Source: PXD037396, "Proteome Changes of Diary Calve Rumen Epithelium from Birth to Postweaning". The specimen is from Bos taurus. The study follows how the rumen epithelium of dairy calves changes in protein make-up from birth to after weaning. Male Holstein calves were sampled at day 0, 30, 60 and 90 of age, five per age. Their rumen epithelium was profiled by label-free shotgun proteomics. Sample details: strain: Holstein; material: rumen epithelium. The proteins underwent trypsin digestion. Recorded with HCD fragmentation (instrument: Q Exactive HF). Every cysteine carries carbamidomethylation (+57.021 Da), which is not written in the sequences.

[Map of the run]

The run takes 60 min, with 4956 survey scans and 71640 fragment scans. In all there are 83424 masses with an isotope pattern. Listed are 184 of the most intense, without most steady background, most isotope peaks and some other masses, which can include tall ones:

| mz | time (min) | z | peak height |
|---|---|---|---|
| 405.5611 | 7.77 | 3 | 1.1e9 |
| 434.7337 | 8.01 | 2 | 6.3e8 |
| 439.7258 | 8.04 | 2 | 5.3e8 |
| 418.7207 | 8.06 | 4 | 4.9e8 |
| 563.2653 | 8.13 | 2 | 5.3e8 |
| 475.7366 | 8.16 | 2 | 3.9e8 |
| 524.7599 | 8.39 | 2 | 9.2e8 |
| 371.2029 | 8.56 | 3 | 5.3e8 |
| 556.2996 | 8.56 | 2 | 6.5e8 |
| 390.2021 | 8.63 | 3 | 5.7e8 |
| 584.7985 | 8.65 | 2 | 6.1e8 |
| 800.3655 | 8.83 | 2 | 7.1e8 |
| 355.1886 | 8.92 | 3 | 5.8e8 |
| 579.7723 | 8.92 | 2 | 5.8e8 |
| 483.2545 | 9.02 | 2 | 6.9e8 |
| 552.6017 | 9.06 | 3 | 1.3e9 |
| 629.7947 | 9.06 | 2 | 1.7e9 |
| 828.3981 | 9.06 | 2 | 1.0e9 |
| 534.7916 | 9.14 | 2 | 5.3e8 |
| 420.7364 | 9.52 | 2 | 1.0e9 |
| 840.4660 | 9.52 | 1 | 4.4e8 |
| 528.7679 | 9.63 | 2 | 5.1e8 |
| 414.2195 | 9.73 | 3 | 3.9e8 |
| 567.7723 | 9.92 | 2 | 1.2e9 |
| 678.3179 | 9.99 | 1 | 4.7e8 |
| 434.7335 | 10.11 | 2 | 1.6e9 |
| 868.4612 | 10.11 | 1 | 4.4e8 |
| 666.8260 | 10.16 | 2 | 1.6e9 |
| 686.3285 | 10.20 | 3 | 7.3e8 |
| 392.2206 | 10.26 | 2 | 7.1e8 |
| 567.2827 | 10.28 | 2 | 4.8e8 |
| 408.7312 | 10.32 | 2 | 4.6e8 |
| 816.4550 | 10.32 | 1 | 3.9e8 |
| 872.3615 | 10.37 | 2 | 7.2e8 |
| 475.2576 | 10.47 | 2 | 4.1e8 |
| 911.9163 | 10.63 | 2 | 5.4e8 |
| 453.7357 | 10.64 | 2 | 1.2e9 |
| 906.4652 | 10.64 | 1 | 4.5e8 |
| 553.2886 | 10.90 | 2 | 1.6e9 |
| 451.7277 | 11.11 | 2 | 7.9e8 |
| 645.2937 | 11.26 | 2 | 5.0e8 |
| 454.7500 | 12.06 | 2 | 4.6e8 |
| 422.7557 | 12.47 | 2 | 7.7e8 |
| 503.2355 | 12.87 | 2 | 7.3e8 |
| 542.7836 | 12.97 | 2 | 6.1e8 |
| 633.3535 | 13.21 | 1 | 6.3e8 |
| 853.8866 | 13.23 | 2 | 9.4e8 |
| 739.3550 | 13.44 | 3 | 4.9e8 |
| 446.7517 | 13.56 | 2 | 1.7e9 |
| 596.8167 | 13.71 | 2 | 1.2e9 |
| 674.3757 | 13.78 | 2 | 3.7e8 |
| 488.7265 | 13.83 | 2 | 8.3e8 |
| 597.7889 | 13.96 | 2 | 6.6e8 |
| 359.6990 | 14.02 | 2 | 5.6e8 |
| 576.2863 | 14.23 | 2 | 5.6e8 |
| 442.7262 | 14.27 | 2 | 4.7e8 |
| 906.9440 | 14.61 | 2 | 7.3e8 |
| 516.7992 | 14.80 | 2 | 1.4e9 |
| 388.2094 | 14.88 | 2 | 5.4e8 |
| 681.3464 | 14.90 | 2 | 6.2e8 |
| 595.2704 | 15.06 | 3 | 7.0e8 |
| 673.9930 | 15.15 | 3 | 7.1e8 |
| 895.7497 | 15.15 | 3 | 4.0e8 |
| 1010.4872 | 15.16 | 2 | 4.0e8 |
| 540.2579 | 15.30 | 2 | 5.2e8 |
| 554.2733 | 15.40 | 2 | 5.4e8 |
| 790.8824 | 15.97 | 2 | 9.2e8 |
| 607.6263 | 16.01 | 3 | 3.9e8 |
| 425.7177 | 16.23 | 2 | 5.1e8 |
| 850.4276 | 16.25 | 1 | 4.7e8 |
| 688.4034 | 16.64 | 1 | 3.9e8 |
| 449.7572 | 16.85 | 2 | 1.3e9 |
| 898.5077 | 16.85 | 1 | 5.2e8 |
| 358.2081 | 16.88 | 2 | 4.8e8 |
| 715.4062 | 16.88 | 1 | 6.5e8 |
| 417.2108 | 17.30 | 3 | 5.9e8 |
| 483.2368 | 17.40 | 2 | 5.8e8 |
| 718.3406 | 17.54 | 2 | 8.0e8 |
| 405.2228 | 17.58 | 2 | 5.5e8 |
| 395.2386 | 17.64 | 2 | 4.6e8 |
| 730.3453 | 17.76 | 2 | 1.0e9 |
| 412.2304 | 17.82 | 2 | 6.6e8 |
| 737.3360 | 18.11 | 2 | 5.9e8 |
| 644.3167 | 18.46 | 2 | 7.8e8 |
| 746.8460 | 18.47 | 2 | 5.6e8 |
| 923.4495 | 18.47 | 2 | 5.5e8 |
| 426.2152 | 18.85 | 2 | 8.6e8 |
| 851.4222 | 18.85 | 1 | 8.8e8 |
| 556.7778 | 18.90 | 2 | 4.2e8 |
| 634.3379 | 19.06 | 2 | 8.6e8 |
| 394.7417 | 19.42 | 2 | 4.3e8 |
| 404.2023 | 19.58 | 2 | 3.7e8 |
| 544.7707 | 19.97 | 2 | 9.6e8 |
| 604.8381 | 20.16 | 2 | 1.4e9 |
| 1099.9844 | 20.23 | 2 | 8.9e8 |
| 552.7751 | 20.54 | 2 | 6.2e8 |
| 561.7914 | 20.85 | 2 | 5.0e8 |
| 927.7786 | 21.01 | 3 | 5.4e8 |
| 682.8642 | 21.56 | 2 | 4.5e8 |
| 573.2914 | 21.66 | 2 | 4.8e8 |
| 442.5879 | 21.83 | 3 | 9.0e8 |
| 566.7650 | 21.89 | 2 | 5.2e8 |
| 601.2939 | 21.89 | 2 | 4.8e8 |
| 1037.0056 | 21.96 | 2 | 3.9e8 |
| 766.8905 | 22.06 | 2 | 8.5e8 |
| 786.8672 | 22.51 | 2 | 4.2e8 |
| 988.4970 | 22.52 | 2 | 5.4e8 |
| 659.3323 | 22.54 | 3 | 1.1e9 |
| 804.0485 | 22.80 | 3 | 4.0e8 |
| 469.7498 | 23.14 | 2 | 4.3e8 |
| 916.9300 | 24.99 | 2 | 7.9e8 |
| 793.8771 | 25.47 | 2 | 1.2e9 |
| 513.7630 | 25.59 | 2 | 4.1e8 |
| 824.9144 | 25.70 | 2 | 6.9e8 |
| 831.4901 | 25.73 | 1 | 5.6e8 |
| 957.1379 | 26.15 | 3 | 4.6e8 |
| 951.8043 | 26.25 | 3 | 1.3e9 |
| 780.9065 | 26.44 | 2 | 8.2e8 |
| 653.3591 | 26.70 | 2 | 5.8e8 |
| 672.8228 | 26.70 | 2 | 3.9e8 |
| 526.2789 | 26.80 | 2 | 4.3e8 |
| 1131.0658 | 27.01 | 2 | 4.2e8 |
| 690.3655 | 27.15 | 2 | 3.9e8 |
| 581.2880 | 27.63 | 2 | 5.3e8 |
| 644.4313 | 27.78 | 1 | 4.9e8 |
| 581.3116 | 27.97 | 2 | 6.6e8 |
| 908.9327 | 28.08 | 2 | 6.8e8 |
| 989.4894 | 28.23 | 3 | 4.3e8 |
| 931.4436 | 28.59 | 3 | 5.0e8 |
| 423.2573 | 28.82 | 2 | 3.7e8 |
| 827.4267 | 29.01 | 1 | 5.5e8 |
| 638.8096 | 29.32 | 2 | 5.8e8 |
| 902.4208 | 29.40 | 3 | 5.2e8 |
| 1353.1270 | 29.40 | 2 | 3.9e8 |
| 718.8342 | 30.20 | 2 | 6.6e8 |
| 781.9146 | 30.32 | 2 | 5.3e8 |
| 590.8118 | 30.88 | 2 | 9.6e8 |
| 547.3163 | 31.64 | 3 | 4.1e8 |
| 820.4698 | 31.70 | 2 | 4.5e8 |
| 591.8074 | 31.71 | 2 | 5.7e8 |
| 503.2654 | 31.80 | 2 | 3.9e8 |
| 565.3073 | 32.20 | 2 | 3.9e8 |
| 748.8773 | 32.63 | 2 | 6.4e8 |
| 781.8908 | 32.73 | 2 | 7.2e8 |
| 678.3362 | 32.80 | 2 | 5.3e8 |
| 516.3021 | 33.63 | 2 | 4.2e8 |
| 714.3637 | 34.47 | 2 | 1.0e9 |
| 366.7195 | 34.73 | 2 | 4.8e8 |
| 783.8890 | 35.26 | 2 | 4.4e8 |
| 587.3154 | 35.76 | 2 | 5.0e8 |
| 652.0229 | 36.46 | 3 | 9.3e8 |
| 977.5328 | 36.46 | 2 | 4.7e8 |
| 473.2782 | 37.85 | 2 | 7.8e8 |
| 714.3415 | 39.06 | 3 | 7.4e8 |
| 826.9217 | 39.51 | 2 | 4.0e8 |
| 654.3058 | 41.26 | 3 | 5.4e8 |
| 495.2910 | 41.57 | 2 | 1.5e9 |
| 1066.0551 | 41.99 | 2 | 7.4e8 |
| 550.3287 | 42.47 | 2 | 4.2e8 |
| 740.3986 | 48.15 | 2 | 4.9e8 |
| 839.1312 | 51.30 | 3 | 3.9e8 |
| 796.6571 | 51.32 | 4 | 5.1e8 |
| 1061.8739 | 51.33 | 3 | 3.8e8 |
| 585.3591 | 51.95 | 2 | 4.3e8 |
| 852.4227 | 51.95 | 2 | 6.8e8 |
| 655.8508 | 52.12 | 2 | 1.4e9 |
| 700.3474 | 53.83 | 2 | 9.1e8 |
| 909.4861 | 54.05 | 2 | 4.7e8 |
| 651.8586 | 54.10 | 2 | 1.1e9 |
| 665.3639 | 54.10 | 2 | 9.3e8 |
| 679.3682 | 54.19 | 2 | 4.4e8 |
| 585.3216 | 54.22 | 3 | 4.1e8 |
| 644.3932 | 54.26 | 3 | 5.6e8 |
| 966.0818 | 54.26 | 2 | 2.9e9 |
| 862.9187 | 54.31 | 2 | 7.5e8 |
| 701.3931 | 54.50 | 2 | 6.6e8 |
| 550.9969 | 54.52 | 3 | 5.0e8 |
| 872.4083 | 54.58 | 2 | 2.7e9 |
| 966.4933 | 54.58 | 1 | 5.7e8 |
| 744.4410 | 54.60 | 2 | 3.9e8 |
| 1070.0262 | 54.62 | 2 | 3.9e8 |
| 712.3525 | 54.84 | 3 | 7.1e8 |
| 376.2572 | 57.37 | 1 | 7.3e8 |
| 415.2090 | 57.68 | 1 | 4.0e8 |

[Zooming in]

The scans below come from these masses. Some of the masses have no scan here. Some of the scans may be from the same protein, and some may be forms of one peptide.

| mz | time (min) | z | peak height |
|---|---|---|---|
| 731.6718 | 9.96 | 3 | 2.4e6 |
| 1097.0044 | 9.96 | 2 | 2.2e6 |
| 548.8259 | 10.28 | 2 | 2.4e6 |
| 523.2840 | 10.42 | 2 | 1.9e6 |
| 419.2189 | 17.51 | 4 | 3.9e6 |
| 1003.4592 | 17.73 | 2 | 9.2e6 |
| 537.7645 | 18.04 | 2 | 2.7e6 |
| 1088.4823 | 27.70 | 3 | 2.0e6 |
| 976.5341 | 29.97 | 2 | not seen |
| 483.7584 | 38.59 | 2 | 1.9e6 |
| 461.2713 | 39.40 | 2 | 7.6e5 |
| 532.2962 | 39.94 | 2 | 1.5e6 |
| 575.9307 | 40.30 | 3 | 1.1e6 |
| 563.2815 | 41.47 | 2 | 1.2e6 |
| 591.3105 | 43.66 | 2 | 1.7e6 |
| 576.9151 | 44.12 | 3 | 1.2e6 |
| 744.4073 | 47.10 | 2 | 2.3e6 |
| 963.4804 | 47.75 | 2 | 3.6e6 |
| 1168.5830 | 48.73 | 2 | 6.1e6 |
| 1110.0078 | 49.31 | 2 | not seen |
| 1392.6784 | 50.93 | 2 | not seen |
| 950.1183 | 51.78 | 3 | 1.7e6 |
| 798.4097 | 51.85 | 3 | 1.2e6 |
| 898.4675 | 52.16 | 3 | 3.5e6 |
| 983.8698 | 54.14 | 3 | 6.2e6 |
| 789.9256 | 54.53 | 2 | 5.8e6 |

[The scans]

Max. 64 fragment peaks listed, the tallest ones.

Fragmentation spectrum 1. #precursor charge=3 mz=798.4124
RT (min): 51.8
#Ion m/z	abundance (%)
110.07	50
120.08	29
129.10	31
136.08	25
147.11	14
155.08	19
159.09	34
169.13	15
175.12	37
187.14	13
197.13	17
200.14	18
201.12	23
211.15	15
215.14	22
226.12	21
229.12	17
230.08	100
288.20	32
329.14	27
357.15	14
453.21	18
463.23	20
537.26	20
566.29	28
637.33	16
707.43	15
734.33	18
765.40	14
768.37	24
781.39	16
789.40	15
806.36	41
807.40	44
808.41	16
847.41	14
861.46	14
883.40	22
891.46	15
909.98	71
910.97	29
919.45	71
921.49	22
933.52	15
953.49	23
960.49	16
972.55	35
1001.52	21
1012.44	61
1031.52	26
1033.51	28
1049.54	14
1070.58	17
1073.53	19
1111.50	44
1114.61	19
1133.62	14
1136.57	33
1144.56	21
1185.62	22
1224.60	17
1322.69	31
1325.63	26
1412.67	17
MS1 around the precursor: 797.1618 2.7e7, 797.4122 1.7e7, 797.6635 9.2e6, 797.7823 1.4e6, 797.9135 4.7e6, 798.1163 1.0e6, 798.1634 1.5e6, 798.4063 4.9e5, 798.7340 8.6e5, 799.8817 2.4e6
Suggested sequence: (+26.02)-AVEHLDDLPGALSELSDLHAHK
Estimated confidence: long shot
From: Hemoglobin subunit alpha (HBA, P01966) (or a close relative), if the peptide is right
Assignments: b8+ 919.45, Imm-H 110.07, y7+ 807.40, b7+ 806.36, y10+ 1136.57, y1-H2O+ 129.10, y9-H2O+ 1031.52, b11+ 1144.56, PGA internal 226.12, b10++ 537.26, b4+ 463.23, b10+ 1073.53, SDLH internal 453.21, b2+ 197.13, a2+ 169.13, y7-H2O+ 789.40, a8+ 891.46, y1+ 147.11, y9+ 1049.54

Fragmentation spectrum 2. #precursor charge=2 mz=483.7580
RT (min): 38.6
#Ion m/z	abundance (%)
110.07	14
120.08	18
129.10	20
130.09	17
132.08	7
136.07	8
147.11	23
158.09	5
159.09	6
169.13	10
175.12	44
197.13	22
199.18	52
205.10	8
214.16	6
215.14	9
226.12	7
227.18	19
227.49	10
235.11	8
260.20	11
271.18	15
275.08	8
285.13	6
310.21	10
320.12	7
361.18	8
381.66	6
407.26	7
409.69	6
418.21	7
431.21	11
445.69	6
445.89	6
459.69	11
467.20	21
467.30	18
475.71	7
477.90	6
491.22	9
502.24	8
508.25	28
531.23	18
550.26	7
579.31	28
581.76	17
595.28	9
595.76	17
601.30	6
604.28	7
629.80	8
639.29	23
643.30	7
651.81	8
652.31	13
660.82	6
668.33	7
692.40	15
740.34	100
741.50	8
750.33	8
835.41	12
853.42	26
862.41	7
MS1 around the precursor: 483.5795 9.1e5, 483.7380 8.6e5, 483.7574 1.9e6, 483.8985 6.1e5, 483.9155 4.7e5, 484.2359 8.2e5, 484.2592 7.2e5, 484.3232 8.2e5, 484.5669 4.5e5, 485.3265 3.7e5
Suggested sequence: ILTMFGER
Estimated confidence: near certain
From: AIG1-type G domain-containing protein (LOC768255, A0A3Q1MAF9)
Assignments: y6+ 740.34, a2+ 199.18, y1+ 175.12, y4+ 508.25, y7+ 853.42, y5+ 639.29, LT-H2O internal 197.13, b2+ 227.18, Imm-F 120.08, y7-H2O+ 835.41, b3-H2O+ 310.21, LT internal 215.14, y4-NH3+ 491.22, y3+ 361.18, y7-H2O++ 418.21, y1-NH3+ 158.09

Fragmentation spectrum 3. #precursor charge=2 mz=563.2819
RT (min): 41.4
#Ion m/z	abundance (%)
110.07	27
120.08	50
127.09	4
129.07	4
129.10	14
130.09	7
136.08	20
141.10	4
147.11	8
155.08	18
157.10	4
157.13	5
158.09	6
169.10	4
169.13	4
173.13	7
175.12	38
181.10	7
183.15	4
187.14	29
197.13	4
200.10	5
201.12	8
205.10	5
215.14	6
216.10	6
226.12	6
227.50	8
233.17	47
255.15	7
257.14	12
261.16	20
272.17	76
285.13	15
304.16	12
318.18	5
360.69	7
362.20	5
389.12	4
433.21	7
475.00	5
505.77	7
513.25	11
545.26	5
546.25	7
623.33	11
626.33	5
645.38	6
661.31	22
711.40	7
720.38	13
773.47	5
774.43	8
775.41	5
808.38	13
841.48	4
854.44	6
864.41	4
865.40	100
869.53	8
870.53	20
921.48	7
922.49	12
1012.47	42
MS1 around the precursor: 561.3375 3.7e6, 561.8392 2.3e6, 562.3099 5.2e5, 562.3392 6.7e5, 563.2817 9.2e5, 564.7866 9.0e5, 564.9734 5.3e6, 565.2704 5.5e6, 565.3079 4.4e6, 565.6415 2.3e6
Suggested sequence: IFGFVEEER
Estimated confidence: near certain
From: Mannose receptor C-type 1 (MRC1, A0ABI0P281)
Assignments: y7+ 865.40, Imm-F 120.08, a2+ 233.17, y8+ 1012.47, y1+ 175.12, y5+ 661.31, b2+ 261.16, y6+ 808.38, y2+ 304.16, y3+ 433.21, y1-NH3+ 158.09, b3+ 318.18

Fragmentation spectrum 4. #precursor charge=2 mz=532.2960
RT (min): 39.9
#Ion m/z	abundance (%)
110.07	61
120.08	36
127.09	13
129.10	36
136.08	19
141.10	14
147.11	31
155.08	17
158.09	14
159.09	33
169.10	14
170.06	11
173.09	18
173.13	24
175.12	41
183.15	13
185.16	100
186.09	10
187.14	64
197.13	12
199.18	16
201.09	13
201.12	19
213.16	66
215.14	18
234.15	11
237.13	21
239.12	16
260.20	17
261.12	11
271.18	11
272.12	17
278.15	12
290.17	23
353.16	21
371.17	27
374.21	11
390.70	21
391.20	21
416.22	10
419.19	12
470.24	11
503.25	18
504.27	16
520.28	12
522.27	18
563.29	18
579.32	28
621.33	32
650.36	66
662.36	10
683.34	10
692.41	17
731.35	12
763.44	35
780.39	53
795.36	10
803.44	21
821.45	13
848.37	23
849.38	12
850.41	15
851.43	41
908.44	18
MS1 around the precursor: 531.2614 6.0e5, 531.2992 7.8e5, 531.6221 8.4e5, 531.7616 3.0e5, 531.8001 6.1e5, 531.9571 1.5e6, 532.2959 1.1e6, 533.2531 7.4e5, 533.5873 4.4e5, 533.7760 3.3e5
Suggested sequence: VLAPYLEMK
Estimated confidence: near certain
From: THO complex subunit 1 (THOC1, A0AAA9TKY6)
Assignments: a2+ 185.16, b2+ 213.16, y6+ 780.39, y7+ 851.43, y1-H2O+ 129.10, y1+ 147.11, y6++ 390.70, Imm-Y 136.08, y4-NH3+ 503.25, y4+ 520.28, y2+ 278.15, y2-NH3+ 261.12, PYL internal 374.21, y5+ 683.34

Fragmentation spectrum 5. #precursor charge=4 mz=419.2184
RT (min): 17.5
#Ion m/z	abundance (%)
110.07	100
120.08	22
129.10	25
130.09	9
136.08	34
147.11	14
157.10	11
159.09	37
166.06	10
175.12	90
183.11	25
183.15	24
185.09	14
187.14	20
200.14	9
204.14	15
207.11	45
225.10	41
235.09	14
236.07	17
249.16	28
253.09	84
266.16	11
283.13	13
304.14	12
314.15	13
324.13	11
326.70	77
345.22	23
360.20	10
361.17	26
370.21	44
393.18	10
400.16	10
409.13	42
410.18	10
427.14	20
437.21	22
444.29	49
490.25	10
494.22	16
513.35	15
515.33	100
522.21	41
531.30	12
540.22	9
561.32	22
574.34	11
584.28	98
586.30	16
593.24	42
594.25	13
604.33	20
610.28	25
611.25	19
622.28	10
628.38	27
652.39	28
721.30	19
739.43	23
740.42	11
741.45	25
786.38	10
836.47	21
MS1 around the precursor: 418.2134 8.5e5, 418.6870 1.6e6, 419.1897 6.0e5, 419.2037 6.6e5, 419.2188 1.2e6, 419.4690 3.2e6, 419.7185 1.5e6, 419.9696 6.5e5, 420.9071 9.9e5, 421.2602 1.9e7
Suggested sequence: ECHLAQVPSHAVVAR
Estimated confidence: near certain
From: Lactotransferrin (LTF, P24627)
Assignments: y5+ 515.33, Imm-H 110.07, y1+ 175.12, y6++ 326.70, y4+ 444.29, y7++ 370.21, b3-H2O+ 409.13, SH internal 225.10, b4-H2O+ 522.21, y6+ 652.39, y3+ 345.22, y8+ 836.47, b3+ 427.14, PS internal 185.09, PS-CO internal 157.10, b4+ 540.22

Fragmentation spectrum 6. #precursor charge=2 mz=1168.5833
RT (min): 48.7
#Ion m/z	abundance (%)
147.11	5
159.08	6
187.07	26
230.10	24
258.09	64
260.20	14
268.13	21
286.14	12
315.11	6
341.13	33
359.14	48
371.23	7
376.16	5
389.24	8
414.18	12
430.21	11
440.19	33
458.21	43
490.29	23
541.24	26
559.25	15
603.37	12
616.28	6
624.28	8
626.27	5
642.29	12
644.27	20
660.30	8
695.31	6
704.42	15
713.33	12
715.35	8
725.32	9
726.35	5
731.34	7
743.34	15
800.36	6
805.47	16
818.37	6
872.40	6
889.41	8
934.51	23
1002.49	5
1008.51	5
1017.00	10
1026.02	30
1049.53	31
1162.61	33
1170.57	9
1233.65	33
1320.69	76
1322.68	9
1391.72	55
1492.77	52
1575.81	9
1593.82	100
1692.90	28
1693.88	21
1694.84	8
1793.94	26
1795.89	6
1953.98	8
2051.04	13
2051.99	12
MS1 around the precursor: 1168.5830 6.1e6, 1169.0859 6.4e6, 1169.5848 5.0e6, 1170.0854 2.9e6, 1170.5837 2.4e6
Suggested sequence: GEVPCTVTTASALDETTLTELK
Estimated confidence: likely
Assignments: y15+ 1593.82, y12+ 1320.69, PC internal 258.09, y13+ 1391.72, y14+ 1492.77, PCT internal 359.14, VPCT internal 458.21, y11+ 1233.65, PCT-H2O internal 341.13, y10+ 1162.61, y9+ 1049.53, y19++ 1026.02, y16+ 1692.90, y17+ 1793.94, b2+ 187.07, PC-CO internal 230.10, y4+ 490.29, y8+ 934.51, b3-H2O+ 268.13, b6+ 644.27, y7+ 805.47, y6+ 704.42, b7+ 743.34, PCTVT internal 559.25, y2+ 260.20, y19+ 2051.04, y5+ 603.37, b3+ 286.14, y19-H2O++ 1017.00, y15-H2O+ 1575.81, b7-H2O+ 725.32, y18+ 1953.98, a7+ 715.35, y3+ 389.24, PCTVTT internal 660.30, y3-H2O+ 371.23, a6+ 616.28, a2+ 159.08, b6-H2O+ 626.27, y1+ 147.11

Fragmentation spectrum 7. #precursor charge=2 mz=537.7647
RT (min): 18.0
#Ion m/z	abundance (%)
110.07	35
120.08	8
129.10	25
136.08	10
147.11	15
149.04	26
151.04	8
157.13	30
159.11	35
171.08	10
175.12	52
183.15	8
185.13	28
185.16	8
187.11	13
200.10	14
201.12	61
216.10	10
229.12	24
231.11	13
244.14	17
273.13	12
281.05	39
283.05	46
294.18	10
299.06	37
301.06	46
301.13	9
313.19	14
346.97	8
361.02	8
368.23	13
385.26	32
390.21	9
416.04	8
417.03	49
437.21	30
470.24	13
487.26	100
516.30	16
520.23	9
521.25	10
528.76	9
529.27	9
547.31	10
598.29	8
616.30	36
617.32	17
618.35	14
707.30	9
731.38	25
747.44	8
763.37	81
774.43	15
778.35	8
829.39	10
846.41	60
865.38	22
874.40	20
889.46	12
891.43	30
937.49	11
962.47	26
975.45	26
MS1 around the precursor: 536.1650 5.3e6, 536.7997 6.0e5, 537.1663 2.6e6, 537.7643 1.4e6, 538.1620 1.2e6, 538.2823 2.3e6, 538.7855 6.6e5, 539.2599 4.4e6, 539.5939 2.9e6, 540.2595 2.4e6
Suggested sequence: VEDNTMPIR
Estimated confidence: near certain
From: Heterochromatin protein 1-binding protein 3 (HP1BP3, Q08DU9)
Assignments: a2+ 201.12, y7+ 846.41, y1+ 175.12, y3+ 385.26, y8+ 975.45, y6+ 731.38, b2+ 229.12, y4+ 516.30, y3-NH3+ 368.23, precursor-H2O++ 528.76

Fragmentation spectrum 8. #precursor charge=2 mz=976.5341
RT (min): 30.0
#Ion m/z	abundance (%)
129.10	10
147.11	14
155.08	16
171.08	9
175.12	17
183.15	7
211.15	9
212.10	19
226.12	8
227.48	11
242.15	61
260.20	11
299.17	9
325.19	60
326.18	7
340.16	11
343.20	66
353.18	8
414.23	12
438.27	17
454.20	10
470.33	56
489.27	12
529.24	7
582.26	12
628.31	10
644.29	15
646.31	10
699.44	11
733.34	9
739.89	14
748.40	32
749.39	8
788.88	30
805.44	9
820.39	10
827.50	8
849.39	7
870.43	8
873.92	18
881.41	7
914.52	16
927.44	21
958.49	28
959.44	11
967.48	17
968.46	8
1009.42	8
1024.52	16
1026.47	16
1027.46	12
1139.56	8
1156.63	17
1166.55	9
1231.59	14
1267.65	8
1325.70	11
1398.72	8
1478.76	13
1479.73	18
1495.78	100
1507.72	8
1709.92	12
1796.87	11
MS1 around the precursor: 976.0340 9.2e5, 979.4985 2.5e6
Suggested sequence: unassigned

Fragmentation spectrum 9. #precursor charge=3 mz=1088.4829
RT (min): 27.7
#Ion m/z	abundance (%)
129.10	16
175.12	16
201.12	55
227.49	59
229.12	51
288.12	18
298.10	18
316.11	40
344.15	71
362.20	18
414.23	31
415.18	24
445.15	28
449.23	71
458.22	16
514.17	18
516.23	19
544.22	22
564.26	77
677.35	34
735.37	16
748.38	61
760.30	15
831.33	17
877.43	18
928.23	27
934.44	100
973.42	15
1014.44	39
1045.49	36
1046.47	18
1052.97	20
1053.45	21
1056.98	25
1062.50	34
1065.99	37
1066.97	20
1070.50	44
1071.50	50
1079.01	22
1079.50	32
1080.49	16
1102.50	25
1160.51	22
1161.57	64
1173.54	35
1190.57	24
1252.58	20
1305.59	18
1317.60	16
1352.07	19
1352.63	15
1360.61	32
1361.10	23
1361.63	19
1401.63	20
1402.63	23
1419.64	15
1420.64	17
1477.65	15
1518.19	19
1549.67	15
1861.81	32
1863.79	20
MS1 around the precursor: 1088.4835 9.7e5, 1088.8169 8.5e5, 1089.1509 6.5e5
Suggested sequence: VEDAESEALDVKDPSEENDQQGEALDSSQK selected as M+1
Estimated confidence: likely
Also possible: VEDAESEALDVKDPSEEN(+0.98)DQQGEALDSSQK, long shot
Either deamidation, or the instrument picked a heavier isotope.
From: LRR binding FLII interacting protein 1 (LRRFIP1, A0A3Q1LK06), if the peptide is right
Assignments (top candidate): y9+ 934.44, y5+ 564.26, b3+ 344.15, y4+ 449.23, y7+ 748.38, a2+ 201.12, b2+ 229.12, EDA internal 316.11, y10-NH3+ 1045.49, y11-NH3+ 1173.54, y10+ 1062.50, y6+ 677.35, y17+ 1861.81, EDAE internal 445.15, y20++ 1102.50, y11+ 1190.57, b4+ 415.18, y13-NH3+ 1402.63, b5+ 544.22, y19++ 1052.97, b13+ 1401.63, a5+ 516.23, y3+ 362.20, AES internal 288.12, y8+ 877.43, y12+ 1305.59, y13+ isotope 1420.64, b8+ 831.33, DVKD internal 458.22, y1-H2O+ 129.10, b29-H2O++ 1549.67, y13+ 1419.64, b7+ 760.30

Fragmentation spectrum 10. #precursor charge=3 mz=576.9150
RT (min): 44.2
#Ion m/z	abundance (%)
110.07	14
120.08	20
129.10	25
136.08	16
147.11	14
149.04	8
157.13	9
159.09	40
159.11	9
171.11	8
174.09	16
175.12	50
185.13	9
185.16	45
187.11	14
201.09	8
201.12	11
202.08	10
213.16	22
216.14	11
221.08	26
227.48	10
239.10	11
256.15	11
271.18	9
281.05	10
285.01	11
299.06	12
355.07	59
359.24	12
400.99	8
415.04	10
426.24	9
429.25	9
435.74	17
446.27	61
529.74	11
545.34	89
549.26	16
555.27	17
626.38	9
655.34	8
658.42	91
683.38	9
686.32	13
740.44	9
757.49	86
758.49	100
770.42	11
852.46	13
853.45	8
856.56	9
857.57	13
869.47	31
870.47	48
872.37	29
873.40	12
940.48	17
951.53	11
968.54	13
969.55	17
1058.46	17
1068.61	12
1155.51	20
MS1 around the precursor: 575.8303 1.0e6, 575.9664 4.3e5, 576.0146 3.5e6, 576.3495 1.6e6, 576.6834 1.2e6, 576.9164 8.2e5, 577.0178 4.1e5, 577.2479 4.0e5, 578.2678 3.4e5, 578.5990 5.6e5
Suggested sequence: NSWGEPWGEHGWMR
Estimated confidence: near certain
From: Cathepsin Z (CTSZ, P05689)
Assignments: y1+ 175.12, Imm-W 159.09, y7+ 872.37, y9+ 1155.51, y8+ 1058.46, a2+ 174.09, y4+ 549.26, Imm-H 110.07, y5+ 686.32, y8++ 529.74, b2+ 202.08

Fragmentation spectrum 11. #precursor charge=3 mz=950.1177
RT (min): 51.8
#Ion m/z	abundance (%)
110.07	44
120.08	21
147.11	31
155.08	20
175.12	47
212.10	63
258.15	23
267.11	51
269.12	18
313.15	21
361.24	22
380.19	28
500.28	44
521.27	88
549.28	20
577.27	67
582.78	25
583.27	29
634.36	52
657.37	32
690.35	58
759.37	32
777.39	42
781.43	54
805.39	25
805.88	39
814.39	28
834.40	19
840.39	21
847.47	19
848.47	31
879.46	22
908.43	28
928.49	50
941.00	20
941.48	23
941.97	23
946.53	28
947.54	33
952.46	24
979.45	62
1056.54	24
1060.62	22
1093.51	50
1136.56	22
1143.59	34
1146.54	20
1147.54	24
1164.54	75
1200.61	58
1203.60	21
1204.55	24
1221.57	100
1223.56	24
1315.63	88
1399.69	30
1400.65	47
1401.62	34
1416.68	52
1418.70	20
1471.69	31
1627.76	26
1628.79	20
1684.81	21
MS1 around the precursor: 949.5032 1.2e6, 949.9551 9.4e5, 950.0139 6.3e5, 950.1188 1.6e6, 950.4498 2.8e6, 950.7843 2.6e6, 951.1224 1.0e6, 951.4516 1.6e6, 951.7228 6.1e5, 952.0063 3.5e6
Suggested sequence: HEGPGVLSMANAGPNTN(+0.98)GSQFFICTIK
Estimated confidence: near certain
From: Peptidyl-prolyl cis-trans isomerase F, mitochondrial (PPIF, P30404)
Assignments: b13+ 1221.57, y11+ 1315.63, y4+ 521.27, b12+ 1164.54, b6+ 577.27, PN internal 212.10, b10+ 979.45, b7+ 690.35, y10+ 1200.61, y6+ 781.43, y12+ 1416.68, y5+ 634.36, b2+ 267.11, y7+ 928.49, b11+ 1093.51, Imm-H 110.07, b8+ 777.39, y14-NH3++ 805.88, y9+ 1143.59, b8-H2O+ 759.37, y1+ 147.11, b8-H2O++ 380.19, b9+ 908.43, y14++ 814.39, y14+ 1627.76, y14-H2O++ 805.39, b12++ 582.78, y8+ 1056.54, b12-H2O+ isotope 1147.54, b13-NH3+ 1204.55, y3+ 361.24, y15+ 1684.81, PNT internal 313.15, Imm-F 120.08, a6+ 549.28, GP internal 155.08, b12-H2O+ 1146.54, y15-NH3++ 834.40, GPN internal 269.12

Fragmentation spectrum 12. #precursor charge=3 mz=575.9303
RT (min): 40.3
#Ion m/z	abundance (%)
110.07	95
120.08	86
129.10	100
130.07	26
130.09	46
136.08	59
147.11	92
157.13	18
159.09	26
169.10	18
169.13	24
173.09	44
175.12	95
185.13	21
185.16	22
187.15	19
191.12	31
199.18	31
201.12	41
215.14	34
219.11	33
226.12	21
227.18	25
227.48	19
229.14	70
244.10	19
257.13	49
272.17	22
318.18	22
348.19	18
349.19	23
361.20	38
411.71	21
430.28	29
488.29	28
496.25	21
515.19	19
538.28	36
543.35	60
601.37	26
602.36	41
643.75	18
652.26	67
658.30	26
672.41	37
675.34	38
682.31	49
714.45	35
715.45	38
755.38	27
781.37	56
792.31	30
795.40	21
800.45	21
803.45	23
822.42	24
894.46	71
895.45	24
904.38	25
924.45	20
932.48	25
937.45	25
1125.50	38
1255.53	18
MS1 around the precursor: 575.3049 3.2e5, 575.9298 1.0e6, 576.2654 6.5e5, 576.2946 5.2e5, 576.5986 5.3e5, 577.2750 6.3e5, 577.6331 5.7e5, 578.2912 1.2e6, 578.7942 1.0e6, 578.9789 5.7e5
Suggested sequence: KDDLEGMDFHDYLK
Estimated confidence: near certain
From: AIG1-type G domain-containing protein (LOC768255, A0A3Q1MAF9)
Assignments: y1-H2O+ 129.10, Imm-H 110.07, y1+ 147.11, Imm-F 120.08, b11++ 652.26, Imm-Y 136.08, y1-NH3+ 130.09, y9+ 1125.50, y5+ 675.34, y4+ 538.28, b6+ 658.30, y7+ 937.45, b8+ 904.38, y6+ 822.42, b2-H2O+ 226.12, y6++ 411.71, DFHD internal 515.19, b11-NH3++ 643.75
Probable co-eluting peptide: ATSHVGEIEQELALAR (3+, m/z 575.31): b2+ 173.09, y1+ 175.12, y4+ 430.28, b5+ 496.25, y6+ 672.41, b7+ 682.31, b8+ 795.40

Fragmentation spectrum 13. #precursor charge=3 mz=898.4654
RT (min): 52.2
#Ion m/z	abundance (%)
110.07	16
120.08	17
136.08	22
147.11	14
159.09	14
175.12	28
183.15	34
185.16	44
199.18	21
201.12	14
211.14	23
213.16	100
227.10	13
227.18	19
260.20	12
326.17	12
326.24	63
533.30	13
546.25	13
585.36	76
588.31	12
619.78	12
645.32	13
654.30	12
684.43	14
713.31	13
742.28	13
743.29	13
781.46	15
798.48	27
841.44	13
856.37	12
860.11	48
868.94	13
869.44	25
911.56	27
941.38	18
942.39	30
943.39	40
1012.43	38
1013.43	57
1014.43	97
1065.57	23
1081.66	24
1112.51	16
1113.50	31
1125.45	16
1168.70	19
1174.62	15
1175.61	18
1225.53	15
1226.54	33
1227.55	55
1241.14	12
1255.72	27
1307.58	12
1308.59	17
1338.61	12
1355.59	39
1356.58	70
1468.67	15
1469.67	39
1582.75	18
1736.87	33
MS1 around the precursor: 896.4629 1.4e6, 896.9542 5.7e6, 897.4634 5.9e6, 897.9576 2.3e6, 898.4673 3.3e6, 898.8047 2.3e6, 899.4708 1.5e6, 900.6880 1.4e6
Suggested sequence: GASISHCPNSNLSLSSGLLNVPEVLK
Estimated confidence: very likely
From: Guanine deaminase (GDA, A0AAA9S969)
Assignments: y5+ 585.36, y8+ 911.56, y7+ 798.48, y12+ 1255.72, y10+ 1081.66, y11+ 1168.70, b13-H2O+ isotope 1308.59, Imm-H 110.07, y1+ 147.11, y6+ 684.43, b7+ 713.31, y2+ 260.20, b13-H2O++ 654.30, b12++ 619.78, b13-H2O+ 1307.58

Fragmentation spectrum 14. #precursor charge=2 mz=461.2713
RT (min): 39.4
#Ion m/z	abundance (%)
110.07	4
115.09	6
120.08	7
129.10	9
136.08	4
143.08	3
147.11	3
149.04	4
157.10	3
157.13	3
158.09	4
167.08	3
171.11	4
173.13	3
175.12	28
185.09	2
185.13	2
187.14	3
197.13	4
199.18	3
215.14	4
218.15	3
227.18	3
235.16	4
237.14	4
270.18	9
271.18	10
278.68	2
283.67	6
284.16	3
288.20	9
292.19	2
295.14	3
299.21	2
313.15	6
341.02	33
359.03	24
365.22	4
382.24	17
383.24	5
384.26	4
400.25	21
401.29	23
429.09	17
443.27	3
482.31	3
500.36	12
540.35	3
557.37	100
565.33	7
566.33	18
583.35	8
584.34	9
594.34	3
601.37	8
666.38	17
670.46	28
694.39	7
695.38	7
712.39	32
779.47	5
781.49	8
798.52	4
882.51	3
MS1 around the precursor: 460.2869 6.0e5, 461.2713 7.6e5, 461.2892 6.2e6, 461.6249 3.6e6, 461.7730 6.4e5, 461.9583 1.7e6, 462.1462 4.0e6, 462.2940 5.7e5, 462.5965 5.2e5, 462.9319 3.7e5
Suggested sequence: AAITLAFSK
Estimated confidence: likely
From: DNA topoisomerase 2 (TOP2B, A0AAA9T1Q6), if the peptide is right
Assignments: y6+ 666.38, y1-H2O+ 129.10, Imm-F 120.08, y5+ 565.33, a2+ 115.09, y7+ 779.47, b2+ 143.08, y1+ 147.11

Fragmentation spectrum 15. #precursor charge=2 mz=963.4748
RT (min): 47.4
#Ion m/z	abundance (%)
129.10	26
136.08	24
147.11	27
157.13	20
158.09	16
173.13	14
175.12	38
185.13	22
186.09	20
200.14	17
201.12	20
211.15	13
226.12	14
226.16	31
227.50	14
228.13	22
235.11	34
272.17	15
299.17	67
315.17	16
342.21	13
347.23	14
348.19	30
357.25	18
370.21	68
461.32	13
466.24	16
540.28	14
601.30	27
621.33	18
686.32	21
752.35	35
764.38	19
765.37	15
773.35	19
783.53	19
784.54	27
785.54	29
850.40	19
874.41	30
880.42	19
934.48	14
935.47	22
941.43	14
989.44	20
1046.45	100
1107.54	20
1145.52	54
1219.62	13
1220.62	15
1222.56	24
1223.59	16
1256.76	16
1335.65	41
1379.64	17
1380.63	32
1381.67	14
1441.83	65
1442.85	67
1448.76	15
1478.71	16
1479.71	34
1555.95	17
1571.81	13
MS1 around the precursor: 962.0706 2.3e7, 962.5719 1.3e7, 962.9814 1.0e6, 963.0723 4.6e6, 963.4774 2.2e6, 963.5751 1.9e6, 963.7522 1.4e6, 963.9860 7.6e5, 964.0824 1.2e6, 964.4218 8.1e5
Suggested sequence: VTNYILDNLQPDTTYR
Estimated confidence: very likely
From: Fibronectin type-III domain-containing protein 3A (FNDC3A, A0A3Q1LW57)
Assignments: y11+ 1335.65, y1+ 175.12, y6+ 752.35, Imm-Y 136.08, y10+ 1222.56, b2+ 201.12, y9+ 1107.54, y7+ 880.42, y1-NH3+ 158.09, b3+ 315.17, a2+ 173.13, y4+ 540.28

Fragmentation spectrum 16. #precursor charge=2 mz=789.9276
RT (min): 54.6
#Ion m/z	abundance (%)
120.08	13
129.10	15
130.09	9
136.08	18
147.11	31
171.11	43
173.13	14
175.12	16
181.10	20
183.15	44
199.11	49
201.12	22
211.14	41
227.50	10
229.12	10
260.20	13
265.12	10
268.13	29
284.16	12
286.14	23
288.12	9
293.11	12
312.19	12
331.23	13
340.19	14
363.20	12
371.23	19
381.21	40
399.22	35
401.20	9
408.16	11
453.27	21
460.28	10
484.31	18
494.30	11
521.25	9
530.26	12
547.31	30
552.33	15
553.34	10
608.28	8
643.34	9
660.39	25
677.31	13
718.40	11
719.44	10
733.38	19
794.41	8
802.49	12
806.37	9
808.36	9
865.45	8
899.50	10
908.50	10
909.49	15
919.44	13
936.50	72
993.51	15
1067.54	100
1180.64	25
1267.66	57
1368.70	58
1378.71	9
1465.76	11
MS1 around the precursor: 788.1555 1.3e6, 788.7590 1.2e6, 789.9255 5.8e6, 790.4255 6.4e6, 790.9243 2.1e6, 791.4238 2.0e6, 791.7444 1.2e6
Suggested sequence: LPTSIMFEISEAIK
Estimated confidence: near certain
From: ABI family member 3 binding protein (ABI3BP, A0AAA9SBL0)
Assignments: y9+ 1067.54, y8+ 936.50, y12+ 1368.70, y11+ 1267.66, PT internal 199.11, a2+ 183.15, PT-CO internal 171.11, b2+ 211.14, b4-H2O+ 381.21, b4+ 399.22, y1+ 147.11, y5+ 547.31, PTS-H2O internal 268.13, y10+ 1180.64, y6+ 660.39, PTS internal 286.14, SI internal 201.12, PT-H2O internal 181.10, y13++ 733.38, a4+ 371.23, y1-H2O+ 129.10, SI-CO internal 173.13, y3+ 331.23, y2+ 260.20, b8+ 919.44, Imm-F 120.08, PTSIM internal 530.26, b3+ 312.19, y13+ 1465.76, MFE internal 408.16, b5-H2O+ 494.30, y4+ 460.28, IMFE internal 521.25, b6+ 643.34, y1-NH3+ 130.09, SEA internal 288.12, ISEA internal 401.20

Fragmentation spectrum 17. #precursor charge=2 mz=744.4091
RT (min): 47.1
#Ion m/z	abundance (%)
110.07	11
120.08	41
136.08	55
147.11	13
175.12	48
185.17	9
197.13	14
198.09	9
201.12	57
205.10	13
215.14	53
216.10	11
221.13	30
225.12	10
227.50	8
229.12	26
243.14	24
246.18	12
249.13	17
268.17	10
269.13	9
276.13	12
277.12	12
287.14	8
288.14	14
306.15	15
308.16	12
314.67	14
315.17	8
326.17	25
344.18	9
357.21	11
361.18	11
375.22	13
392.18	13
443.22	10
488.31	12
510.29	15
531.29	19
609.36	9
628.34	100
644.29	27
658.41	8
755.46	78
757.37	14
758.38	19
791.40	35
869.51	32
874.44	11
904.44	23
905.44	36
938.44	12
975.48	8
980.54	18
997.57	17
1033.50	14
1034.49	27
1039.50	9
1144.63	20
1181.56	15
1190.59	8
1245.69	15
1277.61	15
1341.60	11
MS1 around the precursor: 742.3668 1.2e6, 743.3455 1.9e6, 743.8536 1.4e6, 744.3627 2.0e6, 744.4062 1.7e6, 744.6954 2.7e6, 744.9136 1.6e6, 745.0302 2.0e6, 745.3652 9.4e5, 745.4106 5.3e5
Suggested sequence: ELTFQNPGLIEVK
Estimated confidence: near certain
From: LRR binding FLII interacting protein 1 (LRRFIP1, A0A3Q1LK06)
Assignments: y7+ 755.46, a2+ 215.14, Imm-F 120.08, y8+ 869.51, b3-H2O+ 326.17, b2+ 243.14, y10+ 1144.63, y9-NH3+ 980.54, y9+ 997.57, y11+ 1245.69, PGLIE internal 510.29, y1+ 147.11, y3+ 375.22, y4+ 488.31, y2+ 246.18, y3-H2O+ 357.21, PGL internal 268.17, b2-H2O+ 225.12, NPG internal 269.13, b3+ 344.18, PGLIEV internal 609.36, y6+ 658.41

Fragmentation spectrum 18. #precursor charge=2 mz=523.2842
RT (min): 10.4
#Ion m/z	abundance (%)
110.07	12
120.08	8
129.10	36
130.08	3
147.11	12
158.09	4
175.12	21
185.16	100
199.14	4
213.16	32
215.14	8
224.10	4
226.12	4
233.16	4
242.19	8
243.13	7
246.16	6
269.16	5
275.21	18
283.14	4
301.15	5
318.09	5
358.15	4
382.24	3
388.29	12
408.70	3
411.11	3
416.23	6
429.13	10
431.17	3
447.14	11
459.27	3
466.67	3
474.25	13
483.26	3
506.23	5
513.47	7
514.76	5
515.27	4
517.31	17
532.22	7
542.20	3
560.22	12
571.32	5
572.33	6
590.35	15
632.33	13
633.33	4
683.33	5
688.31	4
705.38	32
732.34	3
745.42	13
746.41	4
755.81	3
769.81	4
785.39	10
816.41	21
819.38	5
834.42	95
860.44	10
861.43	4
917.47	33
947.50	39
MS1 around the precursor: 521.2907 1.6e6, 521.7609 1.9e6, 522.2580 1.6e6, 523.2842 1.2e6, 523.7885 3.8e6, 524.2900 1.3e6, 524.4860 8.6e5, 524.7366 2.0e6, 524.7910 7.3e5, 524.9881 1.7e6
Suggested sequence: KGDLDATAVR
Estimated confidence: near certain
From: DNA topoisomerase 2 (TOP2B, A0AAA9T1Q6)
Assignments: y9+ 917.47, y1+ 175.12, y5+ 517.31, y7+ 745.42, y6+ 632.33, y8+ 860.44, precursor-NH3++ 514.76, b7-H2O+ 683.33, b3+ 301.15, b3-H2O+ 283.14, y1-NH3+ 158.09

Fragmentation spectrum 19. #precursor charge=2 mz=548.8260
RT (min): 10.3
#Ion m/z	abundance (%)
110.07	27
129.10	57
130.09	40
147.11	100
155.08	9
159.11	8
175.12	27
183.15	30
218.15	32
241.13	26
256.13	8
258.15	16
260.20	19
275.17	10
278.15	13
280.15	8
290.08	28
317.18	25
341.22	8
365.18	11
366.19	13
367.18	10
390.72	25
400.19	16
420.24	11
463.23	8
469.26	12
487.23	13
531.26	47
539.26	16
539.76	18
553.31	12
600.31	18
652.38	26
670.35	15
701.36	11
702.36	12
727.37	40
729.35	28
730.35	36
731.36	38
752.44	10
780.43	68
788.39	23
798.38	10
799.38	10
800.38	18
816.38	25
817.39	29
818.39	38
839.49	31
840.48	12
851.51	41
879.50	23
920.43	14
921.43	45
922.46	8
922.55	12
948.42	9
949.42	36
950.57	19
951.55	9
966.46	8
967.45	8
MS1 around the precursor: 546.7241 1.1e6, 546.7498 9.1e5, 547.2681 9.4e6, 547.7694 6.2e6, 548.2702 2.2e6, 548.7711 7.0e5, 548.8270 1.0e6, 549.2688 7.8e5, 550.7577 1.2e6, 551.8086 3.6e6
Suggested sequence: TRPPTVQVAK
Estimated confidence: near certain
From: Major histocompatibility complex, class II, DM beta (BOLA-DMB, A0AAA9T635)
Assignments: y1+ 147.11, b7+ 780.43, y1-H2O+ 129.10, a8+ 851.51, y1-NH3+ 130.09, y2+ 218.15, y8+ 839.49, b2-NH3+ 241.13, b6+ 652.38, b7++ 390.72, b8+ 879.50, b2+ 258.15, b5+ 553.31, a7+ 752.44

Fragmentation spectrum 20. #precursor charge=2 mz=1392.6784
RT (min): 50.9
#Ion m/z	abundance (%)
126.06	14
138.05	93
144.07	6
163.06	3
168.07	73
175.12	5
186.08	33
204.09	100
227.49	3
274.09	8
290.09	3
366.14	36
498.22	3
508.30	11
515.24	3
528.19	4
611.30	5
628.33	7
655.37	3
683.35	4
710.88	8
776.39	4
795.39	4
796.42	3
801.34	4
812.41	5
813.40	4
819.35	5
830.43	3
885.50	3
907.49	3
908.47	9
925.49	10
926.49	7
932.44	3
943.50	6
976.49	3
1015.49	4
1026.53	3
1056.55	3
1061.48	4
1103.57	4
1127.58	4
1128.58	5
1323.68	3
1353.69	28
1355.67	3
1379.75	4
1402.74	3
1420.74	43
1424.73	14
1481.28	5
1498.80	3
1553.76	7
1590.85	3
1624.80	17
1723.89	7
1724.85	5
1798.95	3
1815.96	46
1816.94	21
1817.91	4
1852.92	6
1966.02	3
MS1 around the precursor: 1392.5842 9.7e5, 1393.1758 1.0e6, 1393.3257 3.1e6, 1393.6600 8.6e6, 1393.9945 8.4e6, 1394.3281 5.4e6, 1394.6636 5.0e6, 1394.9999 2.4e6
Suggested sequence: LEGEDQFLEVAEAPEATQATFPVHR
Estimated confidence: near certain
From: Alpha-1B-glycoprotein (A1BG, Q2KJF1)
Assignments: y12+ 1353.69, y15+ 1624.80, y13+ 1424.73, y4+ 508.30, y14+ 1553.76, y16+ 1723.89, y17+ 1852.92, b7+ 819.35, y1+ 175.12, b9+ 1061.48, b7-H2O+ 801.34, y9+ 1056.55, b8+ 932.44, y5+ 655.37, y18+ 1966.02

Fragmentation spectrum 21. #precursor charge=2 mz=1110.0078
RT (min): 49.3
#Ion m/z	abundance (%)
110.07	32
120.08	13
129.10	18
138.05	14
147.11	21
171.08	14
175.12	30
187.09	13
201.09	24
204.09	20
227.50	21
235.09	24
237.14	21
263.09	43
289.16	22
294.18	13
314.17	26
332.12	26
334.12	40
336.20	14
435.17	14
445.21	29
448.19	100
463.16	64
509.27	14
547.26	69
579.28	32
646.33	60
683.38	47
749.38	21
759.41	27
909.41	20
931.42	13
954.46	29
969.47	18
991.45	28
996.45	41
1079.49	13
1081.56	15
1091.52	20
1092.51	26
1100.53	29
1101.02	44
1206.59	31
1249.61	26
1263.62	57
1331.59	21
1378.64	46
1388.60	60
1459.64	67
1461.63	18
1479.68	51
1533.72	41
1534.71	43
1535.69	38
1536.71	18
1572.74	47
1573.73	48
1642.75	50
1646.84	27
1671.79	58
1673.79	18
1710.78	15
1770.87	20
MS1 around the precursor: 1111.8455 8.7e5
Suggested sequence: MMAEIYTN(+0.98)GPISCGIMATEK selected as M+1
Estimated confidence: very likely
From: Cathepsin Z (CTSZ, P05689)
Assignments: b4+ 463.16, y12+ 1263.62, y14+ 1479.68, y15+ 1642.75, y13+ 1378.64, b2+ 263.09, y9+ 996.45, b3+ 334.12, y5+ 579.28, y11+ 1206.59, MAEI internal 445.21, MAE internal 332.12, AEI internal 314.17, y10-NH3+ 1092.51, a2+ 235.09, y7+ 749.38, y1+ 147.11, y10-H2O+ 1091.52, y8+ 909.41, y18-H2O++ 969.47, y1-H2O+ 129.10, a4+ 435.17

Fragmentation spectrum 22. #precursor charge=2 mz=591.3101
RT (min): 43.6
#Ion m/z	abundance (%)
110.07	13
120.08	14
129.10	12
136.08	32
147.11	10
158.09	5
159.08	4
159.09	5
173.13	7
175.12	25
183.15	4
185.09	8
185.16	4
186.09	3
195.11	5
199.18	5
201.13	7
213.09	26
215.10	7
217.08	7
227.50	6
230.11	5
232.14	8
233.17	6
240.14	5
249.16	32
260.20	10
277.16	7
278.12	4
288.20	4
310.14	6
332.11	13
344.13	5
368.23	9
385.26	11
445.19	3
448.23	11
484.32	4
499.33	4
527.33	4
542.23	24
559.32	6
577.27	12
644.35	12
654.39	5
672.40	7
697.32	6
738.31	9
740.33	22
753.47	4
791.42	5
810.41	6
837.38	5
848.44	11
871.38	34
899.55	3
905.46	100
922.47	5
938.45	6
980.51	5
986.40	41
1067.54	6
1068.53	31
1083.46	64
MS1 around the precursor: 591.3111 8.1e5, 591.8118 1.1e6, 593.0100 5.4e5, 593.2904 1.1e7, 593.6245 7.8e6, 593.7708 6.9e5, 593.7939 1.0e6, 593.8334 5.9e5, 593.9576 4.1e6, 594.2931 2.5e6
Suggested sequence: IYGGFCVPIR
Estimated confidence: near certain
From: Beta-defensin 6 (DEFB6, P46164)
Assignments: y8+ 905.46, Imm-Y 136.08, a2+ 249.16, y9+ 1068.53, y1+ 175.12, Imm-F 120.08, y5+ 644.35, y3+ 385.26, y7+ 848.44, y3-NH3+ 368.23, b2+ 277.16, y6+ 791.42, y1-NH3+ 158.09, YGG internal 278.12, y4+ 484.32, y2+ 288.20

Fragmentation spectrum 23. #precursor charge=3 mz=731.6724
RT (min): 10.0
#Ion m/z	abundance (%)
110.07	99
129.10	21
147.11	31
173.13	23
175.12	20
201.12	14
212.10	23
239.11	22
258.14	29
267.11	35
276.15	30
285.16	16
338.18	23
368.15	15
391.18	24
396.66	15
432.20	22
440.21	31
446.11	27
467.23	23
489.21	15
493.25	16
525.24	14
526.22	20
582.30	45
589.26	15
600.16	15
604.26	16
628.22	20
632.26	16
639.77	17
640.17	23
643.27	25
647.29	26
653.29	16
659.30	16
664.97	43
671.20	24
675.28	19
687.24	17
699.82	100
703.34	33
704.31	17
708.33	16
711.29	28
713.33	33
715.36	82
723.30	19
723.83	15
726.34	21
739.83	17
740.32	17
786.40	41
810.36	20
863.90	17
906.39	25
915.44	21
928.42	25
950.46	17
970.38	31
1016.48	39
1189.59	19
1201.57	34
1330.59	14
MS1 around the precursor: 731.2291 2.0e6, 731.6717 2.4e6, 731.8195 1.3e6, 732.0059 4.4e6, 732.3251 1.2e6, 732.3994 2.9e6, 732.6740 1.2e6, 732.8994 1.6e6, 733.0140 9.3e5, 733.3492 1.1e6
Suggested sequence: VTHETSAHEGQTEAPNIDEK
Estimated confidence: near certain
From: Ubiquitin carboxyl-terminal hydrolase isozyme L3 (UCHL3, Q2TBG8)
Assignments: Imm-H 110.07, y6+ 715.36, y18+++ 664.97, y7+ 786.40, y9+ 1016.48, HE internal 267.11, y11+ 1201.57, PNID internal 440.21, y1+ 147.11, y2+ 276.15, y2-H2O+ 258.14, y17++ 928.42, y3+ 391.18, b4+ 467.23, a2+ 173.13, PN internal 212.10, b3+ 338.18, b8++ 432.20, TH internal 239.11, b7+ 726.34, y8+ 915.44, y1-H2O+ 129.10, b14++ isotope 740.32, b14++ 739.83, b13++ 704.31, y16++ 863.90, b7-H2O+ 708.33, b11++ 589.26, THE internal 368.15, b10++ 525.24, b2+ 201.12, y12+ 1330.59

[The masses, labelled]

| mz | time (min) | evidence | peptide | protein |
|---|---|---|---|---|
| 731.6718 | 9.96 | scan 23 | VTHETSAHEGQTEAPNIDEK | UCHL3 |
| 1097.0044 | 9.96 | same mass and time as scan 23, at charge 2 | VTHETSAHEGQTEAPNIDEK | UCHL3 |
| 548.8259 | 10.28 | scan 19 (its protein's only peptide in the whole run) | TRPPTVQVAK | BOLA-DMB (rests on one peptide) |
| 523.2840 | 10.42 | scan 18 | KGDLDATAVR | TOP2B |
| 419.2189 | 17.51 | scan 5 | ECHLAQVPSHAVVAR | LTF |
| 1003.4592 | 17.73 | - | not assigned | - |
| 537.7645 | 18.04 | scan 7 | VEDNTMPIR | HP1BP3 |
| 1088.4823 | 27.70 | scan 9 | VEDAESEALDVKDPSEENDQQGEALDSSQK selected as M+1 (uncertain) | LRRFIP1, if the peptide is right |
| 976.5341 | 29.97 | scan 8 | not assigned | - |
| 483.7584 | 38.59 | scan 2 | ILTMFGER | AIG1-type G domain-containing protein (A0A3Q1MAF9) |
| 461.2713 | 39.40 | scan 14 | AAITLAFSK (uncertain) | TOP2B, if the peptide is right |
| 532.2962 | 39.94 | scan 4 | VLAPYLEMK | THOC1 |
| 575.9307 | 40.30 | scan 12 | KDDLEGMDFHDYLK | AIG1-type G domain-containing protein (A0A3Q1MAF9) |
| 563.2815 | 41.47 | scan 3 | IFGFVEEER | MRC1 |
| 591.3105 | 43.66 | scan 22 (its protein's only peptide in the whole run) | IYGGFCVPIR | DEFB6 (rests on one peptide) |
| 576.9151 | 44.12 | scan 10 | NSWGEPWGEHGWMR | CTSZ |
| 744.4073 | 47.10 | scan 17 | ELTFQNPGLIEVK | LRRFIP1 |
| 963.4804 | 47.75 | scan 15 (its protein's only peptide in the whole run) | VTNYILDNLQPDTTYR | FNDC3A (rests on one peptide) |
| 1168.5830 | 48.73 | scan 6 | GEVPCTVTTASALDETTLTELK (uncertain) | - |
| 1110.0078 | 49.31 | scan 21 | MMAEIYTN(+0.98)GPISCGIMATEK selected as M+1 | CTSZ |
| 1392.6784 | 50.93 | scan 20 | LEGEDQFLEVAEAPEATQATFPVHR | A1BG |
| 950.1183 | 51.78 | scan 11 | HEGPGVLSMANAGPNTN(+0.98)GSQFFICTIK | PPIF |
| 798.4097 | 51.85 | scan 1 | (+26.02)-AVEHLDDLPGALSELSDLHAHK (only a guess) | HBA (or a close relative), if the peptide is right |
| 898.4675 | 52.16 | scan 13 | GASISHCPNSNLSLSSGLLNVPEVLK | GDA |
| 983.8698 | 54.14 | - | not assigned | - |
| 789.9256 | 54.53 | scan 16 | LPTSIMFEISEAIK | ABI3BP |

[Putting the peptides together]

- Scans 2 and 12: 2 peptides of AIG1-type G domain-containing protein (LOC768255, A0A3Q1MAF9). These scans cover residues 129-136 and 148-161 of its 316 residues.
- Scans 10 and 21: 2 peptides of Cathepsin Z (CTSZ, P05689). These scans cover residues 203-222 and 262-275 of its 304 residues.